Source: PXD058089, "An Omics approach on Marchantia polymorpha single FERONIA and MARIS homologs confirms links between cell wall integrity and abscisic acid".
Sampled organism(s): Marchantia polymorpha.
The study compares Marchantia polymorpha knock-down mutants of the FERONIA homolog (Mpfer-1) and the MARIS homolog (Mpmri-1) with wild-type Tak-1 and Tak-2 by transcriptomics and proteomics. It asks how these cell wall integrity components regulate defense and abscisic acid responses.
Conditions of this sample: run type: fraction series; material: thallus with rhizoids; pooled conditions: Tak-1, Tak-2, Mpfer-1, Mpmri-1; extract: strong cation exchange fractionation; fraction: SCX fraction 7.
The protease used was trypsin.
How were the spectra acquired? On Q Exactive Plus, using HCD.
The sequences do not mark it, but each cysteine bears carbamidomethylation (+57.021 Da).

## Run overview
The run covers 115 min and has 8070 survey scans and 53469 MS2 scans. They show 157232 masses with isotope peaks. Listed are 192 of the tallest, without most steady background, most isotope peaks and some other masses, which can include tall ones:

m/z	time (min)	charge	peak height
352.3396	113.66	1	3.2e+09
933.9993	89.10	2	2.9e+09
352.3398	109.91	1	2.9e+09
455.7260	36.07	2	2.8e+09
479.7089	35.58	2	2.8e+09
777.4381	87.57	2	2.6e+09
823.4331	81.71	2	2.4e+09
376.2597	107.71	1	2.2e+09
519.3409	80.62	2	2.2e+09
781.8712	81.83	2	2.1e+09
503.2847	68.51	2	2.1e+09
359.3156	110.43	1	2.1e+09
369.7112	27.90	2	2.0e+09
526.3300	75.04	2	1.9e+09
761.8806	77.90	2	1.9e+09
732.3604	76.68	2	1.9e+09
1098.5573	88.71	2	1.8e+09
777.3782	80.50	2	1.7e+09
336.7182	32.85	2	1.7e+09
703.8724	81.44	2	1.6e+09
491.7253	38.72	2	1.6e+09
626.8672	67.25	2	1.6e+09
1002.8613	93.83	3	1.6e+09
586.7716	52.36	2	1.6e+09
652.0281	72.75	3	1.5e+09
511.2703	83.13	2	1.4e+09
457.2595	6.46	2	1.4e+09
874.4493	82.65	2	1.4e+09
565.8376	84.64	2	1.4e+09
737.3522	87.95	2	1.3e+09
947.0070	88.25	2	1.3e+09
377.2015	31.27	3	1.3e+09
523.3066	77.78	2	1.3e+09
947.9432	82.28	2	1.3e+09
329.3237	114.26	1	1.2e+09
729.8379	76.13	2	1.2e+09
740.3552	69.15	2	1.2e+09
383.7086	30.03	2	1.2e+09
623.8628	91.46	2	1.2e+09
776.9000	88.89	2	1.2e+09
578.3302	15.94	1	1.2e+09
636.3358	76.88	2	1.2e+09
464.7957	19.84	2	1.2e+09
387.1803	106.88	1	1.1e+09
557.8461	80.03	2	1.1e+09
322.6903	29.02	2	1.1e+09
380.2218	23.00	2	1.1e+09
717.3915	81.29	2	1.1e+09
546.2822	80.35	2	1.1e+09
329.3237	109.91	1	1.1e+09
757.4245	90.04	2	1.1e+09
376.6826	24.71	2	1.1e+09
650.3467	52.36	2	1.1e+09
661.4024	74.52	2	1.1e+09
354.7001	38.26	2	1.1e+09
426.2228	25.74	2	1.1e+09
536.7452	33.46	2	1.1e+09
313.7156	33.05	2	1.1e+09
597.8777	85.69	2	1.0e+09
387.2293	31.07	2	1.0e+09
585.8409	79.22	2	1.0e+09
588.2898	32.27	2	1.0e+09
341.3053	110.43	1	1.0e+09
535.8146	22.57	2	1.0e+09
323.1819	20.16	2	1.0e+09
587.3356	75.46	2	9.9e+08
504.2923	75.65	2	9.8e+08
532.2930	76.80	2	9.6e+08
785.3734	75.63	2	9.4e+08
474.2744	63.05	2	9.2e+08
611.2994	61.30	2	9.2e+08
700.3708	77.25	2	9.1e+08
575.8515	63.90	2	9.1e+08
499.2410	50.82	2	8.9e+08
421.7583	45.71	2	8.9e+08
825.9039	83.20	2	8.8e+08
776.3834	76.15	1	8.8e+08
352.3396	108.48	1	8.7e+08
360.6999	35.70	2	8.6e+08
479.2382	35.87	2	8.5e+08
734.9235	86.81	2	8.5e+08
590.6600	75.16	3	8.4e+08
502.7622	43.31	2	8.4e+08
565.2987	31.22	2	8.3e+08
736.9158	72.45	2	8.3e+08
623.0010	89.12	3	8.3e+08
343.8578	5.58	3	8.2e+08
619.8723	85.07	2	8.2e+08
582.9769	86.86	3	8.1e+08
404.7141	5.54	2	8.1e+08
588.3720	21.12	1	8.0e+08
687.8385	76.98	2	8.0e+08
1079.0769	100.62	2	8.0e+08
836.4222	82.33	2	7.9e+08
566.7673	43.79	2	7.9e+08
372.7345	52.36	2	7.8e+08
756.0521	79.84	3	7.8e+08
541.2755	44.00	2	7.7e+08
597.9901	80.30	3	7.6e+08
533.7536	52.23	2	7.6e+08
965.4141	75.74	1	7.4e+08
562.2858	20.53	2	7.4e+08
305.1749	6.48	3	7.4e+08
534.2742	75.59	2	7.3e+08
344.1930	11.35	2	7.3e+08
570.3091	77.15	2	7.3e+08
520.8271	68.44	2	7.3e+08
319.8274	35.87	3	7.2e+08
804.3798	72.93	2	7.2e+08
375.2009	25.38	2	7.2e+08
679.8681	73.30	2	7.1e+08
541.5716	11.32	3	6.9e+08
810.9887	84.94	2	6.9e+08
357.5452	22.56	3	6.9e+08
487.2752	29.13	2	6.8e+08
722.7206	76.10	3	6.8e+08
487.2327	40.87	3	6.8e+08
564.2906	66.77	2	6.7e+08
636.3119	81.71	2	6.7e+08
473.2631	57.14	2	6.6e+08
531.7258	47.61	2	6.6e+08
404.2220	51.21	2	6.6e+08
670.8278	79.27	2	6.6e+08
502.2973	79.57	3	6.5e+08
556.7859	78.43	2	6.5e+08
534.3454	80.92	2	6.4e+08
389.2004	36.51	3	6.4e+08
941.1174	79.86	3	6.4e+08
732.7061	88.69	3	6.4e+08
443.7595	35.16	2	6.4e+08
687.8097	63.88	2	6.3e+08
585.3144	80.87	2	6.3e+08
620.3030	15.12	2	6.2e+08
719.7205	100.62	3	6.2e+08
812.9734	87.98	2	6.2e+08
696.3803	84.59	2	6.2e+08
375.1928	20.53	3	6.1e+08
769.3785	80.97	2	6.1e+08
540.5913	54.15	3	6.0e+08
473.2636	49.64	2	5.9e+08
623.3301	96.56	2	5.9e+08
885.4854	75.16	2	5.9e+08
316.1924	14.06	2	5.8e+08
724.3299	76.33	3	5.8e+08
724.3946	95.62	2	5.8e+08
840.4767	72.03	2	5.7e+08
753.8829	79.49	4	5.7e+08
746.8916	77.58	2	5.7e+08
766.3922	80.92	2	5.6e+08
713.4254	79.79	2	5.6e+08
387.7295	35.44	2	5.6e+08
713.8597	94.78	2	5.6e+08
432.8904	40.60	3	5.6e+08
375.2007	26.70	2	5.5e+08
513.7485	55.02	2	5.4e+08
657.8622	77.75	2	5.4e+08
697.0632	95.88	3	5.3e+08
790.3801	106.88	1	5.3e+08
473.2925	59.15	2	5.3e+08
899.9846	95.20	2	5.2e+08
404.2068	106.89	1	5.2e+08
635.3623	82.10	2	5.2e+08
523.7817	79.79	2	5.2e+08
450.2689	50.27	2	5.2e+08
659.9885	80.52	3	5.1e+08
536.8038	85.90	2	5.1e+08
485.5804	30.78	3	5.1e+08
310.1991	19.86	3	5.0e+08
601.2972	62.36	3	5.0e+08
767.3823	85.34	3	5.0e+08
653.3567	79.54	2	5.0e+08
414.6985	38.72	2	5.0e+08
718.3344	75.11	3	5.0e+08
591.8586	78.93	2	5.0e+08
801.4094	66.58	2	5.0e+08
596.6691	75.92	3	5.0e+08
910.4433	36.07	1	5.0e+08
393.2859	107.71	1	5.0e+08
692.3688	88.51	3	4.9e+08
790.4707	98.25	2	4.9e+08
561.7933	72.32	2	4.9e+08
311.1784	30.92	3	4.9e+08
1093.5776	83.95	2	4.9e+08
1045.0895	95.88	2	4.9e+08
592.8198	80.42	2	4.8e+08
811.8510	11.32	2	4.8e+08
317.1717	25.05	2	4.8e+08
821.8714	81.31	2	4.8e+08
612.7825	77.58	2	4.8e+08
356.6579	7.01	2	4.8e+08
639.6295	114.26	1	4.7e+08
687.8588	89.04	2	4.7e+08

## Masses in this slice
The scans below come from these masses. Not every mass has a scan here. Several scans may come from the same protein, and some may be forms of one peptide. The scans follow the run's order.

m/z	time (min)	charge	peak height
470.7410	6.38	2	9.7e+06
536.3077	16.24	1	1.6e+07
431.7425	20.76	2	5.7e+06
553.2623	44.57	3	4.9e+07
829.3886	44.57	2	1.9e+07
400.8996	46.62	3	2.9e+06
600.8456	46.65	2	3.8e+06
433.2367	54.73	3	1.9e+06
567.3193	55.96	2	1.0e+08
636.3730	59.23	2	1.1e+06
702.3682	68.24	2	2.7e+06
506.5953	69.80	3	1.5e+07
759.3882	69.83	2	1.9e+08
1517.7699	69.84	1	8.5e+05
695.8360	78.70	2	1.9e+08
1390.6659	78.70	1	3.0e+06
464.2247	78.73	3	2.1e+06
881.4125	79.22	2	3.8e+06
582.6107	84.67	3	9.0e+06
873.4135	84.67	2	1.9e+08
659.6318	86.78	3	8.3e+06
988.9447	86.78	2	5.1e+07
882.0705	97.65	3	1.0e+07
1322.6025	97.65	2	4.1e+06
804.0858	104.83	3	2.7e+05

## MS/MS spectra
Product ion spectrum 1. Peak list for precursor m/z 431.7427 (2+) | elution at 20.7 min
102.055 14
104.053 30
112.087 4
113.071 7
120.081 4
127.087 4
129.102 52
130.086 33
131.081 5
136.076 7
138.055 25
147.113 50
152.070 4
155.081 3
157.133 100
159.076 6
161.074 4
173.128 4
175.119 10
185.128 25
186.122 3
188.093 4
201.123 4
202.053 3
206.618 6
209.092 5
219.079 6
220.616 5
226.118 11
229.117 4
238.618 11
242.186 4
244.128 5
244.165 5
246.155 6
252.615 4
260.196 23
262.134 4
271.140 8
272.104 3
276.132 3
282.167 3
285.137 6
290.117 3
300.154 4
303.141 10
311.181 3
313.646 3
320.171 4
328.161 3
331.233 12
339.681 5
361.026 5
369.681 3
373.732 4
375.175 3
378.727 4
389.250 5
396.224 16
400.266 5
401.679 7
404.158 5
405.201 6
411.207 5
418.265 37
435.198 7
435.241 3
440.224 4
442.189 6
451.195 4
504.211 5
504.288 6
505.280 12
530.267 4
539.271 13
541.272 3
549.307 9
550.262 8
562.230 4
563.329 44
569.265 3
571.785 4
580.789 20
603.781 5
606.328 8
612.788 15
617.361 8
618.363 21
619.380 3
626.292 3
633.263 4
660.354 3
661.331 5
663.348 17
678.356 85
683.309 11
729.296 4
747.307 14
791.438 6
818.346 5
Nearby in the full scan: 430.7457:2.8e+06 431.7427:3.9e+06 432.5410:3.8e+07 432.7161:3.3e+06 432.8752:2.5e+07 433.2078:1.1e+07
Top hit: ALDYRPK 99%
Protein: Serine hydroxymethyltransferase (AXG93_313s1130, A0A176VGA1)
Marked peaks: 112.087 is immonium R-NH3, 129.102 is y1-H2O, 130.086 is y1-NH3, 136.076 is immonium Y, 147.113 is y1, 157.133 is a2, 185.128 is b2, 244.165 is y2, 282.167 is y4^2, 300.154 is b3, 339.681 is y5^2, 396.224 is y6^2, 400.266 is y3, 435.198 is int. DYR, 563.329 is y4, 661.331 is y5-NH3, 678.356 is y5, 791.438 is y6
Probably co-isolated: AM[+15.9949]REEGGMSAIK [z=3] - 219.079 is b2, 260.196 is y2, 331.233 is y3, 418.265 is y4, 549.307 is y5, 606.328 is y6, 633.263 is b5, 663.348 is y7, 747.307 is b7

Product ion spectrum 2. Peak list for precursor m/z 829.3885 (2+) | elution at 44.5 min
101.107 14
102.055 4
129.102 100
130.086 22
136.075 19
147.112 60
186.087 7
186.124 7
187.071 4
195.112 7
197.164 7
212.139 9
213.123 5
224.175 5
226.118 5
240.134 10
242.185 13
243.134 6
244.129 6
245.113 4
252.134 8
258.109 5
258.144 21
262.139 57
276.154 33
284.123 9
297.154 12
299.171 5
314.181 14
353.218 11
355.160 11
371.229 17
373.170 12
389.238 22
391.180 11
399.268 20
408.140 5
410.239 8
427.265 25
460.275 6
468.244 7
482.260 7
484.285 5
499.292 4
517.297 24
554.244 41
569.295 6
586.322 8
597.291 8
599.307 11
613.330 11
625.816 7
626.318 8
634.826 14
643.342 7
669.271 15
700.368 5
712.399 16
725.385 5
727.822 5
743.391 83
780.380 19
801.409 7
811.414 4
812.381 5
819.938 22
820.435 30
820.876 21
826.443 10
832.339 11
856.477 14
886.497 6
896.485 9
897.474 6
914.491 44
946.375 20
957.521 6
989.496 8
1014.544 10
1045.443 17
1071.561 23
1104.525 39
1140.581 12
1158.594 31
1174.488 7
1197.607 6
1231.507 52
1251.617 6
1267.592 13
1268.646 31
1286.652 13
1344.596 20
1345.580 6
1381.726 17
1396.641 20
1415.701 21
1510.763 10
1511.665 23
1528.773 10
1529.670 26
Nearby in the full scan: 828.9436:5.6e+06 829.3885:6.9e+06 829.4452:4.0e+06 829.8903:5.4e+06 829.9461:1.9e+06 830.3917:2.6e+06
Top hit: KGQIGEVNYDYEDK 99%
Protein: Serine hydroxymethyltransferase (AXG93_313s1130, A0A176VGA1)
Marked peaks: 101.107 is a1, 102.055 is immonium E, 129.102 is y1-H2O, 130.086 is y1-NH3, 136.075 is immonium Y, 147.112 is y1, 186.087 is int. GQ, 186.124 is b2, 187.071 is int. GE, 244.129 is y2-H2O, 245.113 is y2-NH3, 262.139 is y2, 297.154 is b3-NH3, 299.171 is int. GQI, 314.181 is b3, 373.170 is y3-H2O, 391.180 is y3, 399.268 is a4, 408.140 is int. DYE, 410.239 is b4-NH3, 427.265 is b4, 484.285 is b5, 554.244 is y4, 613.330 is b6, 669.271 is y5, 712.399 is b7, 727.822 is y12-H2O^2, 820.876 is precursor-NH3^2, 826.443 is b8, 832.339 is y6, 946.375 is y7, 989.496 is b9, 1045.443 is y8, 1104.525 is b10, 1174.488 is y9, 1231.507 is y10, 1267.592 is b11, 1344.596 is y11, 1396.641 is b12, 1511.665 is b13, 1529.670 is y13
Probably co-isolated: KLEQSGGTLPEGAIEK [z=2] - 242.185 is b2, 276.154 is y2, 371.229 is b3, 389.238 is y3, 460.275 is y4, 517.297 is y5, 586.322 is b5, 643.342 is b6, 743.391 is y7, 801.409 is b8, 856.477 is y8, 914.491 is b9, 957.521 is y9, 1014.544 is y10, 1071.561 is y11, 1140.581 is b11, 1158.594 is y12, 1197.607 is b12, 1268.646 is b13, 1286.652 is y13, 1381.726 is b14, 1415.701 is y14, 1510.763 is b15, 1528.773 is y15

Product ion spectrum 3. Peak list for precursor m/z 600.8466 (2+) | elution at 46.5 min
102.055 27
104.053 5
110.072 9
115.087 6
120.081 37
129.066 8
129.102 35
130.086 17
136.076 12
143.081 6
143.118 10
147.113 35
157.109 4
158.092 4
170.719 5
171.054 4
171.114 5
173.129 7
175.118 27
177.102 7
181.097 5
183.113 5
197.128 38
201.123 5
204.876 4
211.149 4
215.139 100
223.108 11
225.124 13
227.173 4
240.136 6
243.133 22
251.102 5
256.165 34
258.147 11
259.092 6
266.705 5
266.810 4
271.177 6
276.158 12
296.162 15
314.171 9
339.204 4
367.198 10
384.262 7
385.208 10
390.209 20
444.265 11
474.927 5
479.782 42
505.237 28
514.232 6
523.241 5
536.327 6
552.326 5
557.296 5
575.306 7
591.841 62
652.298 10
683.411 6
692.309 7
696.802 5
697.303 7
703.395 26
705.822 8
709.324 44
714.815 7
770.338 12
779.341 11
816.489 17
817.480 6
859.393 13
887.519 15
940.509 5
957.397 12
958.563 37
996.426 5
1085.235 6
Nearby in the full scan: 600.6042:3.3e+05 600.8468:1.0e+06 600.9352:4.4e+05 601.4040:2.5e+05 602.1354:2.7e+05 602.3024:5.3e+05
Top hit: EIAALKEAVEK 99%
Protein: Serine hydroxymethyltransferase (AXG93_313s1130, A0A176VGA1)
Marked peaks: 102.055 is a1, 115.087 is int. AA-CO, 129.102 is y1-H2O, 130.086 is y1-NH3, 143.081 is int. AA, 143.118 is int. AV-CO, 147.113 is y1, 171.114 is int. AV, 215.139 is a2, 225.124 is b2-H2O, 243.133 is b2, 256.165 is int. IAA, 258.147 is y2-H2O, 276.158 is y2, 296.162 is b3-H2O, 314.171 is b3, 367.198 is b4-H2O, 384.262 is int. AALK, 385.208 is b4, 444.265 is y8^2, 479.782 is y9^2, 536.327 is y10^2, 557.296 is y5-H2O, 575.306 is y5, 591.841 is precursor-H2O^2, 703.395 is y6, 816.489 is y7, 887.519 is y8, 958.563 is y9

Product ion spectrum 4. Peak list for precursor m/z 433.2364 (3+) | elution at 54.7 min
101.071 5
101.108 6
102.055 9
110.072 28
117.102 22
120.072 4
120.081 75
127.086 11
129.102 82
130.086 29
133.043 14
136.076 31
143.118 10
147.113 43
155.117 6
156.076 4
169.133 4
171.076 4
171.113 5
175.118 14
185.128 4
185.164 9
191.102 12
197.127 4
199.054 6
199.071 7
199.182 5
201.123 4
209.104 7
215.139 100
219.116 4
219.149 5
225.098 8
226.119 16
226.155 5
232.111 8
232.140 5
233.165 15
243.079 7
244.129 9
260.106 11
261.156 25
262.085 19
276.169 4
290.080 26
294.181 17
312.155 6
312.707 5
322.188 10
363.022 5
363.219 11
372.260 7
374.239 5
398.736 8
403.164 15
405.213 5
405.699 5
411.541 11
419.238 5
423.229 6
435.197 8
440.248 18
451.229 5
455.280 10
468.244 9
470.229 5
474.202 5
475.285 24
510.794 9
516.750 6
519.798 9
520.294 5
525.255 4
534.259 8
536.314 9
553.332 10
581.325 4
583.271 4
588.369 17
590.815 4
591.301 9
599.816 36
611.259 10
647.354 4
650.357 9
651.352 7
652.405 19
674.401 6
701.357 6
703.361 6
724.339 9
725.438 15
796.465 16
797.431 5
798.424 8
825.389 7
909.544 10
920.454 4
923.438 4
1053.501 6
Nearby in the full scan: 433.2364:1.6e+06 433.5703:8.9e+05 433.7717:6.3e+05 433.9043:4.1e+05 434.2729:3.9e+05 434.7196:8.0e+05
Top hit: VCELAHITLNK 99%
Protein: Serine hydroxymethyltransferase (AXG93_313s1130, A0A176VGA1)
Marked peaks: 101.108 is immonium K, 102.055 is immonium E, 110.072 is immonium H, 129.102 is y1-H2O, 130.086 is y1-NH3, 133.043 is immonium C(cam), 147.113 is y1, 232.111 is a2, 244.129 is y2-NH3, 260.106 is b2, 261.156 is y2, 322.188 is int. LAH, 363.219 is y6^2, 374.239 is y3, 398.736 is y7^2, 403.164 is int. CEL, 451.229 is int. ELAH, 455.280 is y8^2, 474.202 is int. CELA, 475.285 is y4, 510.794 is y9-H2O^2, 519.798 is y9^2, 588.369 is y5, 590.815 is y10-H2O^2, 591.301 is y10-NH3^2, 599.816 is y10^2, 725.438 is y6, 796.465 is y7, 909.544 is y8

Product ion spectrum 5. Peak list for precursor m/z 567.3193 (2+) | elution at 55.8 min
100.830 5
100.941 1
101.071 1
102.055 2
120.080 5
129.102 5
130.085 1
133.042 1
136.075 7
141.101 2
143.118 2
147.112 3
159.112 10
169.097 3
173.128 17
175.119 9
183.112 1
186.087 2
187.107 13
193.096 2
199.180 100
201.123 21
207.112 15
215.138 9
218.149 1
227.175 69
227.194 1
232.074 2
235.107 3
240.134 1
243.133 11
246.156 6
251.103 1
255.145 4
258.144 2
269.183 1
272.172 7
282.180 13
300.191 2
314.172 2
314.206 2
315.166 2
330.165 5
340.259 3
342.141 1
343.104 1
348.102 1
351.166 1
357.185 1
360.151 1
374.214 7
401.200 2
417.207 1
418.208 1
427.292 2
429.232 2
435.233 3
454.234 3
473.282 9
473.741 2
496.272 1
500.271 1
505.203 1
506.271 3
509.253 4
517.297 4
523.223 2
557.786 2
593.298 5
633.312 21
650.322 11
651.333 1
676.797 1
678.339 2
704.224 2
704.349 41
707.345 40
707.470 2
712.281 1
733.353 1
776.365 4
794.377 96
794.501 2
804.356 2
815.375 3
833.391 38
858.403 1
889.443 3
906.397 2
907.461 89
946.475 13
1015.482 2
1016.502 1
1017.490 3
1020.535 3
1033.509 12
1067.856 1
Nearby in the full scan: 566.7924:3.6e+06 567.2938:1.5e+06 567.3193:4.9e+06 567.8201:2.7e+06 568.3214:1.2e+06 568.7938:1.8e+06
Top hit: LIISGGSAYPR 99%
Protein: Serine hydroxymethyltransferase (AXG93_313s1130, A0A176VGA1)
Marked peaks: 136.075 is immonium Y, 173.128 is int. IS-CO, 175.119 is y1, 183.112 is int. IS-H2O, 199.180 is a2, 201.123 is int. IS, 207.112 is int. AY-CO, 227.175 is b2, 235.107 is int. AY, 240.134 is int. ISG-H2O, 255.145 is y2-NH3, 258.144 is int. ISG, 272.172 is y2, 314.206 is int. IIS, 315.166 is int. ISGG, 340.259 is b3, 418.208 is y3-NH3, 427.292 is b4, 435.233 is y3, 454.234 is y9^2, 506.271 is y4, 593.298 is y5, 650.322 is y6, 707.345 is y7, 776.365 is y8-H2O, 794.377 is y8, 889.443 is y9-H2O, 907.461 is y9, 1020.535 is y10
Probably co-isolated: VSLEACVQAR [z=2] - 187.107 is b2, 246.156 is y2, 300.191 is b3, 374.214 is y3, 429.232 is b4, 473.282 is y4, 500.271 is b5, 633.312 is y5, 704.349 is y6, 833.391 is y7, 946.475 is y8, 1033.509 is y9

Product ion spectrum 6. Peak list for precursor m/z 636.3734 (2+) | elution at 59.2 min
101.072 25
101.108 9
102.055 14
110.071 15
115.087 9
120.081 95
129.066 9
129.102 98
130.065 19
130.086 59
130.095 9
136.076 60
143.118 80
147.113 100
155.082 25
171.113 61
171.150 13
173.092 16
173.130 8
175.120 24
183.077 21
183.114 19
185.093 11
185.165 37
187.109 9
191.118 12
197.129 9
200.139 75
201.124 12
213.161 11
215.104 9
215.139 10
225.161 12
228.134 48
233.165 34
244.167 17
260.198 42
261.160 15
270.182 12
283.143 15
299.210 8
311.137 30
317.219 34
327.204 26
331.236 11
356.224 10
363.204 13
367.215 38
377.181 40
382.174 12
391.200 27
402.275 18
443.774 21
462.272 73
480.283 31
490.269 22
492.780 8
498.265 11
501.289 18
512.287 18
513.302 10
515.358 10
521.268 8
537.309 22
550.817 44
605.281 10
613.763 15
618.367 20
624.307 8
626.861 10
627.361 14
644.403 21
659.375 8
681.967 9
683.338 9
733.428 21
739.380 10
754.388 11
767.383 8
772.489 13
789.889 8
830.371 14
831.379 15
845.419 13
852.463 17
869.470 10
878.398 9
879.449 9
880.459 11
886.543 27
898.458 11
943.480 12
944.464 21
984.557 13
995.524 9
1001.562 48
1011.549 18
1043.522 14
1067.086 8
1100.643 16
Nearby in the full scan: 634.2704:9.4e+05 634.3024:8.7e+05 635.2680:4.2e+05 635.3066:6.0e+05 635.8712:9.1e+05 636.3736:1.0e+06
Top hit: GLVDNKEIAALK selected as M+1 99%
Protein: Serine hydroxymethyltransferase (AXG93_313s1130, A0A176VGA1)
Marked peaks: 101.108 is immonium K, 102.055 is immonium E, 129.102 is y1-H2O, 130.086 is y1-NH3, 143.118 is a2, 147.113 is y1, 171.113 is b2, 260.198 is y2, 270.182 is b3, 331.236 is y3, 402.275 is y4, 443.774 is y8^2, 492.780 is y9-NH3^2, 501.289 is y9^2, 515.358 is y5, 550.817 is y10^2, 626.861 is precursor-H2O^2, 627.361 is precursor-NH3^2, 644.403 is y6, 772.489 is y7, 869.470 is b8, 886.543 is y8, 1001.562 is y9, 1011.549 is b10, 1100.643 is y10

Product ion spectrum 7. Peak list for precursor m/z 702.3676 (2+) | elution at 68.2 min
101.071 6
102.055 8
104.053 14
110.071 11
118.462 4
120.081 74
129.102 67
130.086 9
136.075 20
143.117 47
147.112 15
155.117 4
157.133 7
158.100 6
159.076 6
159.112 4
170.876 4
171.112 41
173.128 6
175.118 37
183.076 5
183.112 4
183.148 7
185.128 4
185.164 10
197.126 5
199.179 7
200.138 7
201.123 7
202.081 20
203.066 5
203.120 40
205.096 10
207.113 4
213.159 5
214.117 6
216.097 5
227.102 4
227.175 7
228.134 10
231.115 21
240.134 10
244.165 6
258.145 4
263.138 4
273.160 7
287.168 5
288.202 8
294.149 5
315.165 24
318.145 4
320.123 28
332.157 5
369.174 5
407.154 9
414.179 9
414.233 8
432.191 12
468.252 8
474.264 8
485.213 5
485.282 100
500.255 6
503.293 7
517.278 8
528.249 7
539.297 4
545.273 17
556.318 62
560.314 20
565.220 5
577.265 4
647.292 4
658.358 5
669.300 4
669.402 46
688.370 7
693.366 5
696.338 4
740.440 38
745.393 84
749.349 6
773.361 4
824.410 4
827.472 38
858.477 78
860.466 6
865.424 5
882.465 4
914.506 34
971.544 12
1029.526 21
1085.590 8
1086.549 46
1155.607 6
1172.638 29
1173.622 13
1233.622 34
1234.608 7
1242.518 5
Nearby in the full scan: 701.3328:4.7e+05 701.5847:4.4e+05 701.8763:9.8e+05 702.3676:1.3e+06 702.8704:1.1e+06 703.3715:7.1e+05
Top hit: AVFGDSSALAPGGVR 99%
Protein: Serine hydroxymethyltransferase (AXG93_313s1130, A0A176VGA1)
Marked peaks: 120.081 is immonium F, 143.117 is a2, 157.133 is int. AL-CO, 159.076 is int. SA, 171.112 is b2, 175.118 is y1, 185.128 is int. AL, 203.066 is int. DS, 205.096 is int. FG, 214.117 is int. GGV, 320.123 is int. FGD, 407.154 is int. FGDS, 468.252 is y5-NH3, 485.282 is y5, 539.297 is y6-NH3, 556.318 is y6, 577.265 is b6, 669.402 is y7, 693.366 is precursor-H2O^2, 740.440 is y8, 827.472 is y9, 914.506 is y10, 1029.526 is y11, 1086.549 is y12, 1233.622 is y13

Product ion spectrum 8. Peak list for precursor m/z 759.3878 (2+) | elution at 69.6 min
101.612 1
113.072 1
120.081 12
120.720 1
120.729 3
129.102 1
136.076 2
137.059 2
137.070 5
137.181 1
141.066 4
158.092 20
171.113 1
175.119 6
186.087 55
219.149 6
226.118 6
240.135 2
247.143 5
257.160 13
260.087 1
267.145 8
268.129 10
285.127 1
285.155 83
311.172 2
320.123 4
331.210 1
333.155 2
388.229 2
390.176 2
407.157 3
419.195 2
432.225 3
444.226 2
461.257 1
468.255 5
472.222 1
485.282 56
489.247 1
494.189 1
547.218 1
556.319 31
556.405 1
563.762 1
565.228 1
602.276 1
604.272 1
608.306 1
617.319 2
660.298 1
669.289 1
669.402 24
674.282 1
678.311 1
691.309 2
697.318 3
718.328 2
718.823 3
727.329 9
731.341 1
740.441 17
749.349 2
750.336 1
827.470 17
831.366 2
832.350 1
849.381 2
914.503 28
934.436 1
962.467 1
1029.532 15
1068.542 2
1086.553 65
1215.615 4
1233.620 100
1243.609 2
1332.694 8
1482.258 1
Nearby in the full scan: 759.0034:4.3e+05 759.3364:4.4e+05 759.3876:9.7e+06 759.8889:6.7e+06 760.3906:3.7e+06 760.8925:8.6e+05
Relative to scan 7, this peptide measures about 114.04 Da heavier. The peaks in common include that scan's y6, y7, y8, y9, y10, y11, y12 and y13. Shifted by that mass: scan 7's b2 to 285.155 (b3 here), b6 to 691.309 (b7 here).
Top hit: NAVFGDSSALAPGGVR 99%
Protein: Serine hydroxymethyltransferase (AXG93_313s1130, A0A176VGA1)
Marked peaks: 120.081 is immonium F, 158.092 is a2, 171.113 is int. AV, 175.119 is y1, 186.087 is b2, 219.149 is int. VF-CO, 226.118 is int. APG, 247.143 is int. VF, 257.160 is a3, 260.087 is int. GDS, 267.145 is b3-H2O, 268.129 is b3-NH3, 285.155 is b3, 311.172 is int. PGGV, 320.123 is int. FGD, 331.210 is y3, 388.229 is y4, 407.157 is int. FGDS, 419.195 is int. VFGD, 432.225 is b4, 468.255 is y5-NH3, 472.222 is b5-NH3, 485.282 is y5, 489.247 is b5, 556.319 is y6, 604.272 is b6, 608.306 is y13-H2O^2, 617.319 is y13^2, 669.402 is y7, 674.282 is b7-NH3, 691.309 is b7, 740.441 is y8, 827.470 is y9, 831.366 is b9-H2O, 832.350 is b9-NH3, 849.381 is b9, 914.503 is y10, 962.467 is b10, 1029.532 is y11, 1068.542 is y12-H2O, 1086.553 is y12, 1215.615 is y13-H2O, 1233.620 is y13, 1332.694 is y14

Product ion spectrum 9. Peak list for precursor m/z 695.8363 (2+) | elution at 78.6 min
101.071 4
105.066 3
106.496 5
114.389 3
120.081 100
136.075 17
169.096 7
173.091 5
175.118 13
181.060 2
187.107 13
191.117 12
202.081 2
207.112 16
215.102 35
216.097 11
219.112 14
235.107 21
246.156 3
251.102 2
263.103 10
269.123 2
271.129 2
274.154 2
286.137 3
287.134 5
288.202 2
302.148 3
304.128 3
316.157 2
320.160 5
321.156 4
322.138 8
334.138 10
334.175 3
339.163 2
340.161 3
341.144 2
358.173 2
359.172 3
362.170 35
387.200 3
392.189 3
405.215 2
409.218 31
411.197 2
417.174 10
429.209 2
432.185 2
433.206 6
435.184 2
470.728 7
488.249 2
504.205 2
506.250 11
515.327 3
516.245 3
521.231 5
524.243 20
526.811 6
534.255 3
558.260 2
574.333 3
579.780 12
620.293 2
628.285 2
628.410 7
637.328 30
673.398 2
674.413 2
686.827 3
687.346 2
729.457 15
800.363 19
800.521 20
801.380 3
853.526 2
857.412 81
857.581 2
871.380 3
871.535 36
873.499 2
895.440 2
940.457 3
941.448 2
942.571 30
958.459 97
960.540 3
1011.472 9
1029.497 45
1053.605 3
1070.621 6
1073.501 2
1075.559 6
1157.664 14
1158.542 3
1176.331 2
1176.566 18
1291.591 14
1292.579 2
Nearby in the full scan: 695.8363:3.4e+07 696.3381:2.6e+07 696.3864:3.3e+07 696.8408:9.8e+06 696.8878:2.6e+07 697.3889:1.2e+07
Top hit: VDFATGYIDYAR 99%
Protein: Serine hydroxymethyltransferase (AXG93_313s1130, A0A176VGA1)
Marked peaks: 120.081 is immonium F, 136.075 is immonium Y, 173.091 is int. AT, 175.118 is y1, 187.107 is a2, 191.117 is int. FA-CO, 215.102 is b2, 219.112 is int. FA, 246.156 is y2, 263.103 is int. DF, 302.148 is int. FAT-H2O, 320.160 is int. FAT, 334.138 is int. DFA, 334.175 is a3, 362.170 is b3, 392.189 is y3-NH3, 405.215 is a4, 409.218 is y3, 429.209 is y7^2, 433.206 is b4, 435.184 is int. DFAT, 470.728 is y8-H2O^2, 506.250 is y9-H2O^2, 516.245 is b5-H2O, 524.243 is y4, 534.255 is b5, 579.780 is y10-H2O^2, 637.328 is y5, 686.827 is precursor-H2O^2, 857.412 is y7, 940.457 is y8-H2O, 958.459 is y8, 1029.497 is y9, 1176.566 is y10, 1291.591 is y11
Probably co-isolated: AYSQAAATLNLLR [z=2] - 235.107 is b2, 288.202 is y2, 322.138 is b3, 515.327 is y4, 521.231 is b5, 628.410 is y5, 729.457 is y6, 871.535 is y8, 942.571 is y9, 1157.664 is y11

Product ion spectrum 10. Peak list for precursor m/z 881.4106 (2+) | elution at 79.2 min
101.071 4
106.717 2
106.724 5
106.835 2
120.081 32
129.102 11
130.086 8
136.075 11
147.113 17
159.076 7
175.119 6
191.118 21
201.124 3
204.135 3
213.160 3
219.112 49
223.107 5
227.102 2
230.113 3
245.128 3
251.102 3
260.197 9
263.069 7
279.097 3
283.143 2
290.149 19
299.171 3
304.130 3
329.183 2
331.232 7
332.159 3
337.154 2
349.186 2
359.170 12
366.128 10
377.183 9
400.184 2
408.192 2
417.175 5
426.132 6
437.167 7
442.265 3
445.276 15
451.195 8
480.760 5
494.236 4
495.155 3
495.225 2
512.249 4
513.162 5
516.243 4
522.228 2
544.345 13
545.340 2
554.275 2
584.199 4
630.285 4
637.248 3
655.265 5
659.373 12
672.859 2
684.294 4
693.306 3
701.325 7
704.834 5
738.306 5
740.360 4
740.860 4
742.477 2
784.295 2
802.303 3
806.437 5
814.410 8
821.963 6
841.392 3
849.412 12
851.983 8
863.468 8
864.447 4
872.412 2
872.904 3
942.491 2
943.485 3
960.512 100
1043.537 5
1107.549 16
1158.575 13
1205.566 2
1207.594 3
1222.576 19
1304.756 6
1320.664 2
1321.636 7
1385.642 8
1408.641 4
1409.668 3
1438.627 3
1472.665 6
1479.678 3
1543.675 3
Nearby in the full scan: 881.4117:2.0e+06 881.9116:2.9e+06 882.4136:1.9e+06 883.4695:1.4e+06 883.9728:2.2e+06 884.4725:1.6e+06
Top hit: FAASYDM[+15.9949]PGFDVNAIK 99%
Protein: Serine hydroxymethyltransferase (AXG93_313s1130, A0A176VGA1)
Marked peaks: 120.081 is immonium F, 129.102 is y1-H2O, 130.086 is y1-NH3, 136.075 is immonium Y, 147.113 is y1, 159.076 is int. AS, 191.118 is a2, 219.112 is b2, 223.107 is int. SY-CO, 230.113 is int. AAS, 251.102 is int. SY, 260.197 is y2, 263.069 is int. DM[+15.9949], 279.097 is int. YD, 290.149 is b3, 299.171 is int. NAI, 331.232 is y3, 349.186 is a4, 359.170 is b4-H2O, 366.128 is int. SYD, 377.183 is b4, 400.184 is int. DVNA, 417.175 is int. PGFD, 426.132 is int. YDM[+15.9949], 437.167 is int. ASYD, 445.276 is y4, 480.760 is y9^2, 513.162 is int. SYDM[+15.9949], 516.243 is int. PGFDV, 522.228 is b5-H2O, 544.345 is y5, 554.275 is y10^2, 630.285 is int. PGFDVN, 655.265 is b6, 659.373 is y6, 738.306 is b7-CH4SO, 784.295 is b7-H2O, 802.303 is b7, 806.437 is y7, 849.412 is precursor-CH4SO^2, 863.468 is y8, 872.412 is precursor-H2O^2, 872.904 is precursor-NH3^2, 942.491 is y9-H2O, 943.485 is y9-NH3, 960.512 is y9, 1107.549 is y10, 1158.575 is y11-CH4SO, 1205.566 is y11-NH3, 1222.576 is y11, 1321.636 is y12-CH4SO, 1385.642 is y12, 1438.627 is b14-CH4SO, 1472.665 is y13

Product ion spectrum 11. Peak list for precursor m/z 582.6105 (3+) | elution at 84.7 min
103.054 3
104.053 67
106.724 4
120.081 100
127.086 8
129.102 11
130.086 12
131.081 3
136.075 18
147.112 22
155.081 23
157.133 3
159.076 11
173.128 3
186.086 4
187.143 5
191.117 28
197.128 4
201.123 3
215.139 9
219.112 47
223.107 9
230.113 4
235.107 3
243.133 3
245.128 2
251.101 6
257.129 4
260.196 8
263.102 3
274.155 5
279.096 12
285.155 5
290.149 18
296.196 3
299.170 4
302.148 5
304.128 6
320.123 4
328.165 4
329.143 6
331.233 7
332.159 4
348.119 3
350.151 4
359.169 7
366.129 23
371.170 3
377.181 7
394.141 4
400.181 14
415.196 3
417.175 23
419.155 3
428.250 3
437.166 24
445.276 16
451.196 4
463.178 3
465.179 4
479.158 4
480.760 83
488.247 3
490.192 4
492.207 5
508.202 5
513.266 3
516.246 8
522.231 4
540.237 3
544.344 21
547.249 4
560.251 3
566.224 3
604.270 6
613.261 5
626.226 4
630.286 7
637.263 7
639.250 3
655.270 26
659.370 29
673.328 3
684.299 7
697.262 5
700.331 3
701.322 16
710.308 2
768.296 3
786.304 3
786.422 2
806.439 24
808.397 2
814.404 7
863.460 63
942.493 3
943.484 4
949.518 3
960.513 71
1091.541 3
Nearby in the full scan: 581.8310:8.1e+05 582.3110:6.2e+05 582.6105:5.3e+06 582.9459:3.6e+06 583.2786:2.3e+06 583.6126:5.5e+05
Compared with scan 10, this peptide measures about 16.00 Da lighter. Recurring here: scan 10's y3, y4, y5, y6, y7, y8, y9 and y9^2. Shifted by that mass: scan 10's b7 to 786.304.
Top hit: FAASYDMPGFDVNAIK 99%
Protein: Serine hydroxymethyltransferase (AXG93_313s1130, A0A176VGA1)
Marked peaks: 104.053 is immonium M, 120.081 is immonium F, 127.086 is int. PG-CO, 129.102 is y1-H2O, 130.086 is y1-NH3, 131.081 is int. AS-CO, 136.075 is immonium Y, 147.112 is y1, 155.081 is int. PG, 159.076 is int. AS, 186.086 is int. NA, 191.117 is a2, 219.112 is b2, 223.107 is int. SY-CO, 230.113 is int. AAS, 235.107 is int. FD-CO, 251.101 is int. SY, 260.196 is y2, 263.102 is int. FD, 279.096 is int. YD, 285.155 is int. VNA, 290.149 is b3, 299.170 is int. NAI, 302.148 is int. PGF, 320.123 is int. GFD, 329.143 is int. DVN, 331.233 is y3, 348.119 is int. SYD-H2O, 359.169 is b4-H2O, 366.129 is int. SYD, 377.181 is b4, 400.181 is int. DVNA, 417.175 is int. PGFD, 428.250 is y4-NH3, 437.166 is int. ASYD, 445.276 is y4, 480.760 is y9^2, 516.246 is int. PGFDV, 522.231 is b5-H2O, 544.344 is y5, 630.286 is int. PGFDVN, 637.263 is b6-H2O, 655.270 is b6, 659.370 is y6, 768.296 is b7-H2O, 786.304 is b7, 806.439 is y7, 863.460 is y8, 942.493 is y9-H2O, 943.484 is y9-NH3, 960.513 is y9

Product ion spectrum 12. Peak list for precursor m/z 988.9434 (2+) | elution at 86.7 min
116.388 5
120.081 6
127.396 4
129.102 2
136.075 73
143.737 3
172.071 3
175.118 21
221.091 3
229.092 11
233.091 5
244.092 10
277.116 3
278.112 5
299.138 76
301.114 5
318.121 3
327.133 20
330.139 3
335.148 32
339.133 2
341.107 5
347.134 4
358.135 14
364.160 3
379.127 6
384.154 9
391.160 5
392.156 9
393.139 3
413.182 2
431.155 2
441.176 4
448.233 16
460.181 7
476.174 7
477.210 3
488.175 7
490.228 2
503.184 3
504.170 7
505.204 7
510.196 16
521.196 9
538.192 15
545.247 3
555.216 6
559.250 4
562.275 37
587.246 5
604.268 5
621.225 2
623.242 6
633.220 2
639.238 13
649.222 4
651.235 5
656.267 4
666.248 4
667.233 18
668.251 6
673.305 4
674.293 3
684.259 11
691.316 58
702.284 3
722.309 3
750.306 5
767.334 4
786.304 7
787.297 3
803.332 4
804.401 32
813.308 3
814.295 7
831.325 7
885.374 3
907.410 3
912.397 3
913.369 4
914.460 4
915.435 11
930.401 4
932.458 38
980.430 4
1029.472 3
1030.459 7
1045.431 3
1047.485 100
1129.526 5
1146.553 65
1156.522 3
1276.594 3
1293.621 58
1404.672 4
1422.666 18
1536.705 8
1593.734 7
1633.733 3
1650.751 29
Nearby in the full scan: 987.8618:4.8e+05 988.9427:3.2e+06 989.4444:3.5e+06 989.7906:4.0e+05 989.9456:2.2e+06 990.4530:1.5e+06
Top hit: YYGGNEFVDQIENLCR 99%
Protein: Serine hydroxymethyltransferase (AXG93_313s1130, A0A176VGA1)
Marked peaks: 120.081 is immonium F, 136.075 is immonium Y, 172.071 is int. GN, 175.118 is y1, 221.091 is int. YG, 229.092 is int. GGN, 244.092 is int. NE, 277.116 is int. EF, 278.112 is int. YGG, 299.138 is a2, 301.114 is int. GNE, 318.121 is y2-NH3, 327.133 is b2, 335.148 is y2, 358.135 is int. GGNE, 384.154 is b3, 391.160 is int. NEF, 392.156 is int. YGGN, 413.182 is a4, 441.176 is b4, 448.233 is y3, 490.228 is int. NEFV, 538.192 is b5-NH3, 545.247 is y4-NH3, 555.216 is b5, 562.275 is y4, 656.267 is a6, 666.248 is b6-H2O, 667.233 is b6-NH3, 673.305 is y5-H2O, 674.293 is y5-NH3, 684.259 is b6, 691.316 is y5, 803.332 is a7, 804.401 is y6, 814.295 is b7-NH3, 831.325 is b7, 907.410 is y15^2, 913.369 is b8-NH3, 915.435 is y7-NH3, 930.401 is b8, 932.458 is y7, 980.430 is precursor-NH3^2, 1029.472 is y8-H2O, 1030.459 is y8-NH3, 1045.431 is b9, 1047.485 is y8, 1129.526 is y9-NH3, 1146.553 is y9, 1276.594 is y10-NH3, 1293.621 is y10, 1422.666 is y11, 1536.705 is y12, 1593.734 is y13, 1633.733 is y14-NH3, 1650.751 is y14

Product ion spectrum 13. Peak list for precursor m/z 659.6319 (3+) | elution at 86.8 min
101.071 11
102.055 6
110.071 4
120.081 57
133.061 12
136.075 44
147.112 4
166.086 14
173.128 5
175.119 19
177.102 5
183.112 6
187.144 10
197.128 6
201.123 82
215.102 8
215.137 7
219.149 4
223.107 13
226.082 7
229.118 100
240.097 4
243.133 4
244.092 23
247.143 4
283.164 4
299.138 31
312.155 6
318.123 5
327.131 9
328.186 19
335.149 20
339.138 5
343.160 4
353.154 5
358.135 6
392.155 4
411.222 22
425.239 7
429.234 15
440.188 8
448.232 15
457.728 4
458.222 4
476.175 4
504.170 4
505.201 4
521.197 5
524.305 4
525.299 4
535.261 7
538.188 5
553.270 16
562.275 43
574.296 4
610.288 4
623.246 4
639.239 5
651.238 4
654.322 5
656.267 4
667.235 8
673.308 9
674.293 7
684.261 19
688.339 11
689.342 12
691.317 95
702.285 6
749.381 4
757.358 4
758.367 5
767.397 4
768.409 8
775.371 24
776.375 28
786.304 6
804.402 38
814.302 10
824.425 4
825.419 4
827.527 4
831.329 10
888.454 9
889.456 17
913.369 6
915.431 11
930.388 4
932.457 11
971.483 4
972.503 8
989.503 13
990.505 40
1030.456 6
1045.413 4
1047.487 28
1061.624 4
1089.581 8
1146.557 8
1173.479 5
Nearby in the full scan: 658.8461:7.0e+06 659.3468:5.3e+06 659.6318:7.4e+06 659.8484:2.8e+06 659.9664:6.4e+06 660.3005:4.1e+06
Same neutral mass as scan 12, in a different charge state and at about the same time. Shared peaks include scan 12's y2, y3, y4, y5, y6, y7, y8 and y9.
Top hit: YYGGNEFVDQIENLCR 99%
Protein: Serine hydroxymethyltransferase (AXG93_313s1130, A0A176VGA1)
Marked peaks: 101.071 is immonium Q, 102.055 is immonium E, 120.081 is immonium F, 136.075 is immonium Y, 175.119 is y1, 215.102 is int. VD, 215.137 is int. IE-CO, 219.149 is int. FV-CO, 226.082 is int. NE-H2O, 243.133 is int. IE, 244.092 is int. NE, 247.143 is int. FV, 299.138 is a2, 318.123 is y2-NH3, 327.131 is b2, 335.149 is y2, 343.160 is int. VDQ, 358.135 is int. GGNE, 392.155 is int. YGGN, 448.232 is y3, 457.728 is y7-H2O^2, 458.222 is y7-NH3^2, 538.188 is b5-NH3, 562.275 is y4, 656.267 is a6, 667.235 is b6-NH3, 673.308 is y5-H2O, 674.293 is y5-NH3, 684.261 is b6, 691.317 is y5, 804.402 is y6, 814.302 is b7-NH3, 831.329 is b7, 913.369 is b8-NH3, 915.431 is y7-NH3, 930.388 is b8, 932.457 is y7, 1030.456 is y8-NH3, 1045.413 is b9, 1047.487 is y8, 1146.557 is y9, 1173.479 is b10

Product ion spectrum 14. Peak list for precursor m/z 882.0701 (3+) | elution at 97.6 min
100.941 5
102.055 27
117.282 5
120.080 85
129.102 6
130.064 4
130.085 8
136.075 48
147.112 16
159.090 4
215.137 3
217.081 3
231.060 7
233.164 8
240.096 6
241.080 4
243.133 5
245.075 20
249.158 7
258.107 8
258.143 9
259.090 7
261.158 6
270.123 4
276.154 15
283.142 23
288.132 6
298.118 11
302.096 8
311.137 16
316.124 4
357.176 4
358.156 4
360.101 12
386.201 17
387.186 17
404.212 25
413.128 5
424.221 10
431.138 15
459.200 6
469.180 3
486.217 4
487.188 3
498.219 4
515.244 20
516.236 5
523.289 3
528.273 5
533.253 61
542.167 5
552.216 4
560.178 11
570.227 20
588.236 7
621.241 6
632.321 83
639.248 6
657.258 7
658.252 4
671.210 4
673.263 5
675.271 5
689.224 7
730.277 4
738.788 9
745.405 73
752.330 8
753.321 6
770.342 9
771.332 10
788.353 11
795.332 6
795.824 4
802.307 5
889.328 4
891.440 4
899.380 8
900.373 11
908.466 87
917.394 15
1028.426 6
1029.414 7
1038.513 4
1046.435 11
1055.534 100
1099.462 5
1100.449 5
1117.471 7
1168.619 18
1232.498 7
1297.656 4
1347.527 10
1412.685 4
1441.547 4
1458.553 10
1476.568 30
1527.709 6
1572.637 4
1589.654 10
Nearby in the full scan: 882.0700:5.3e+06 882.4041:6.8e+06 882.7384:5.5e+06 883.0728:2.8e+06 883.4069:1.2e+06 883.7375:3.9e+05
Top hit: EWGNTSLEEADDEIFYLVEQEK 99%
Protein: Serine hydroxymethyltransferase (AXG93_313s1130, A0A176VGA1)
Marked peaks: 102.055 is a1, 120.080 is immonium F, 129.102 is y1-H2O, 130.085 is y1-NH3, 136.075 is immonium Y, 147.112 is y1, 159.090 is immonium W, 215.137 is int. LE-CO, 217.081 is int. DE-CO, 231.060 is int. DD, 233.164 is int. IF-CO, 240.096 is int. EQ-H2O, 241.080 is int. EE-H2O, 243.133 is int. LE, 245.075 is int. DE, 258.107 is int. EQ, 258.143 is y2-H2O, 259.090 is int. EE, 261.158 is int. IF, 276.154 is y2, 283.142 is int. FY-CO, 288.132 is a2, 298.118 is b2-H2O, 302.096 is int. ADD, 311.137 is int. FY, 316.124 is b2, 357.176 is int. VEQ, 358.156 is int. DEI, 360.101 is int. DDE, 386.201 is y3-H2O, 387.186 is y3-NH3, 404.212 is y3, 424.221 is int. IFY, 431.138 is int. EADD, 469.180 is b4-H2O, 486.217 is int. VEQE, 487.188 is b4, 515.244 is y4-H2O, 523.289 is int. FYLV, 528.273 is y8^2, 533.253 is y4, 570.227 is b5-H2O, 588.236 is b5, 632.321 is y5, 657.258 is b6-H2O, 675.271 is b6, 745.405 is y6, 770.342 is b7-H2O, 771.332 is b7-NH3, 788.353 is b7, 891.440 is y7-NH3, 899.380 is b8-H2O, 900.373 is b8-NH3, 908.466 is y7, 917.394 is b8, 1028.426 is b9-H2O, 1029.414 is b9-NH3, 1038.513 is y8-NH3, 1046.435 is b9, 1055.534 is y8, 1099.462 is b10-H2O, 1100.449 is b10-NH3, 1117.471 is b10, 1168.619 is y9, 1232.498 is b11, 1297.656 is y10, 1347.527 is b12, 1412.685 is y11, 1458.553 is b13-H2O, 1476.568 is b13, 1527.709 is y12, 1572.637 is b14-NH3, 1589.654 is b14

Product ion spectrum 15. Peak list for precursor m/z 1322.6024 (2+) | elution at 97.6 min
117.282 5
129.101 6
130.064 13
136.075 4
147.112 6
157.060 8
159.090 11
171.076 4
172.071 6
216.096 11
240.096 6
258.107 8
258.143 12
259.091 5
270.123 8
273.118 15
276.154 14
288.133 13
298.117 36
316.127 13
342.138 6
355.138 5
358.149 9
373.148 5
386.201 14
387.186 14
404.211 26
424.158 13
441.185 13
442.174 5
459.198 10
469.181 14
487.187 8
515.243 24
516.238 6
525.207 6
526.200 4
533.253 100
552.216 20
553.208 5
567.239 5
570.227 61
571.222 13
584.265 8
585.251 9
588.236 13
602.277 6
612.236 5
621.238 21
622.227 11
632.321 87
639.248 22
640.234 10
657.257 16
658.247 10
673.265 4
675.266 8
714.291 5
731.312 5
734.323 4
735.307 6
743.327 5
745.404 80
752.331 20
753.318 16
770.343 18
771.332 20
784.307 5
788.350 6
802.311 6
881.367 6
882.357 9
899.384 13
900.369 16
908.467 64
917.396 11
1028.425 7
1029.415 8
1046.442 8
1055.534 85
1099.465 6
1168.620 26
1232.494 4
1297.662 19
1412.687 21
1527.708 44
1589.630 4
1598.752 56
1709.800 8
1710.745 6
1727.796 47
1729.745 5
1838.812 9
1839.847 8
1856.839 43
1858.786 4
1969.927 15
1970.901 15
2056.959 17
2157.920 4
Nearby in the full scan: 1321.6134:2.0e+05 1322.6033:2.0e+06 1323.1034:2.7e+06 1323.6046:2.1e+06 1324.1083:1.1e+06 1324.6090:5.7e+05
The same neutral mass as scan 14, at another charge and at about the same time. Shared peaks include scan 14's y5, y6, y7, y8, y9, y10, y11 and y12.
Top hit: EWGNTSLEEADDEIFYLVEQEK 99%
Protein: Serine hydroxymethyltransferase (AXG93_313s1130, A0A176VGA1)
Marked peaks: 129.101 is y1-H2O, 136.075 is immonium Y, 147.112 is y1, 159.090 is immonium W, 172.071 is int. GN, 216.096 is int. NT, 240.096 is int. EQ-H2O, 258.107 is int. EQ, 258.143 is y2-H2O, 259.091 is int. EE, 273.118 is int. GNT, 276.154 is y2, 288.133 is a2, 298.117 is b2-H2O, 316.127 is b2, 355.138 is b3-H2O, 358.149 is int. WGN, 373.148 is b3, 386.201 is y3-H2O, 387.186 is y3-NH3, 404.211 is y3, 459.198 is a4, 469.181 is b4-H2O, 487.187 is b4, 515.243 is y4-H2O, 533.253 is y4, 570.227 is b5-H2O, 588.236 is b5, 632.321 is y5, 657.257 is b6-H2O, 658.247 is b6-NH3, 675.266 is b6, 745.404 is y6, 770.343 is b7-H2O, 771.332 is b7-NH3, 788.350 is b7, 899.384 is b8-H2O, 900.369 is b8-NH3, 908.467 is y7, 917.396 is b8, 1028.425 is b9-H2O, 1029.415 is b9-NH3, 1046.442 is b9, 1055.534 is y8, 1099.465 is b10-H2O, 1168.620 is y9, 1232.494 is b11, 1297.662 is y10, 1412.687 is y11, 1527.708 is y12, 1589.630 is b14, 1598.752 is y13, 1709.800 is y14-H2O, 1710.745 is y14-NH3, 1727.796 is y14, 1838.812 is y15-H2O, 1856.839 is y15, 1969.927 is y16, 2056.959 is y17

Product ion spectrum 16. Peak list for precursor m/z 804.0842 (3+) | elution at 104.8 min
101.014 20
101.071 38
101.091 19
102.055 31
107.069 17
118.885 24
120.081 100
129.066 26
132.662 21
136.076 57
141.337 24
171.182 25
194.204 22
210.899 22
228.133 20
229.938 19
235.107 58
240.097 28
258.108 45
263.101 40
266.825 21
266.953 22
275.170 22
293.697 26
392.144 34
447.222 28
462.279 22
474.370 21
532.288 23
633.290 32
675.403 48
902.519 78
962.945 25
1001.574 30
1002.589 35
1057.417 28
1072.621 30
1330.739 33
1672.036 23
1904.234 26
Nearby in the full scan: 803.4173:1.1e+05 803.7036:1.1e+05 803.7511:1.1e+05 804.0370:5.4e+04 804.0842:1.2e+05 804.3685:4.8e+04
Top hit: DFEQIADFLEQAVNITLSVQK selected as M+2 90%
Protein: Serine hydroxymethyltransferase (AXG93_313s1130, A0A176VGA1)
Marked peaks: 101.071 is immonium Q, 102.055 is immonium E, 120.081 is immonium F, 235.107 is a2, 263.101 is b2, 275.170 is y2, 392.144 is b3, 447.222 is int. IADF, 633.290 is b5, 675.403 is y6, 902.519 is y8, 1001.574 is y9, 1072.621 is y10

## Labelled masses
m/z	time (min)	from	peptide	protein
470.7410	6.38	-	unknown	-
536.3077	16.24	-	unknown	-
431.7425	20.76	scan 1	ALDYRPK	Serine hydroxymethyltransferase (A0A176VGA1)
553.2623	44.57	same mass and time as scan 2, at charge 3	KGQIGEVNYDYEDK	Serine hydroxymethyltransferase (A0A176VGA1)
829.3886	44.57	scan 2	KGQIGEVNYDYEDK	Serine hydroxymethyltransferase (A0A176VGA1)
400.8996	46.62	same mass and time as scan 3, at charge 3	EIAALKEAVEK	Serine hydroxymethyltransferase (A0A176VGA1)
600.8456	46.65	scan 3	EIAALKEAVEK	Serine hydroxymethyltransferase (A0A176VGA1)
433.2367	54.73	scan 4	VCELAHITLNK	Serine hydroxymethyltransferase (A0A176VGA1)
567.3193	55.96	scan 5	LIISGGSAYPR	Serine hydroxymethyltransferase (A0A176VGA1)
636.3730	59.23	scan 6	GLVDNKEIAALK selected as M+1	Serine hydroxymethyltransferase (A0A176VGA1)
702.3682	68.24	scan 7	AVFGDSSALAPGGVR	Serine hydroxymethyltransferase (A0A176VGA1)
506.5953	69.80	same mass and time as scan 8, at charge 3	NAVFGDSSALAPGGVR	Serine hydroxymethyltransferase (A0A176VGA1)
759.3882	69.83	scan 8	NAVFGDSSALAPGGVR	Serine hydroxymethyltransferase (A0A176VGA1)
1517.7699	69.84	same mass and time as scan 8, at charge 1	NAVFGDSSALAPGGVR	Serine hydroxymethyltransferase (A0A176VGA1)
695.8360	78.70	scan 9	VDFATGYIDYAR	Serine hydroxymethyltransferase (A0A176VGA1)
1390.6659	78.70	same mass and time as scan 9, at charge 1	VDFATGYIDYAR	Serine hydroxymethyltransferase (A0A176VGA1)
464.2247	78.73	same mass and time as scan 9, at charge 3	VDFATGYIDYAR	Serine hydroxymethyltransferase (A0A176VGA1)
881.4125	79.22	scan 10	FAASYDM[+15.9949]PGFDVNAIK	Serine hydroxymethyltransferase (A0A176VGA1)
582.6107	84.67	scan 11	FAASYDMPGFDVNAIK	Serine hydroxymethyltransferase (A0A176VGA1)
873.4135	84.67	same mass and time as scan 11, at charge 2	FAASYDMPGFDVNAIK	Serine hydroxymethyltransferase (A0A176VGA1)
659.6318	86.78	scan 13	YYGGNEFVDQIENLCR	Serine hydroxymethyltransferase (A0A176VGA1)
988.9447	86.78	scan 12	YYGGNEFVDQIENLCR	Serine hydroxymethyltransferase (A0A176VGA1)
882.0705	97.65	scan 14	EWGNTSLEEADDEIFYLVEQEK	Serine hydroxymethyltransferase (A0A176VGA1)
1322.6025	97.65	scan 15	EWGNTSLEEADDEIFYLVEQEK	Serine hydroxymethyltransferase (A0A176VGA1)
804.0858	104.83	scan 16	DFEQIADFLEQAVNITLSVQK selected as M+2	Serine hydroxymethyltransferase (A0A176VGA1)

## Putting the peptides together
- Scans 1, 2, 3, 4, 5, 6, 7, 8, 9, 10, 11, 12, 13, 14, 15 and 16: 13 peptides of Serine hydroxymethyltransferase (AXG93_313s1130, A0A176VGA1). These scans cover residues 6-27, 68-83, 161-172, 177-194, 265-278, 363-389, 404-424 and 436-468 of its 473 residues.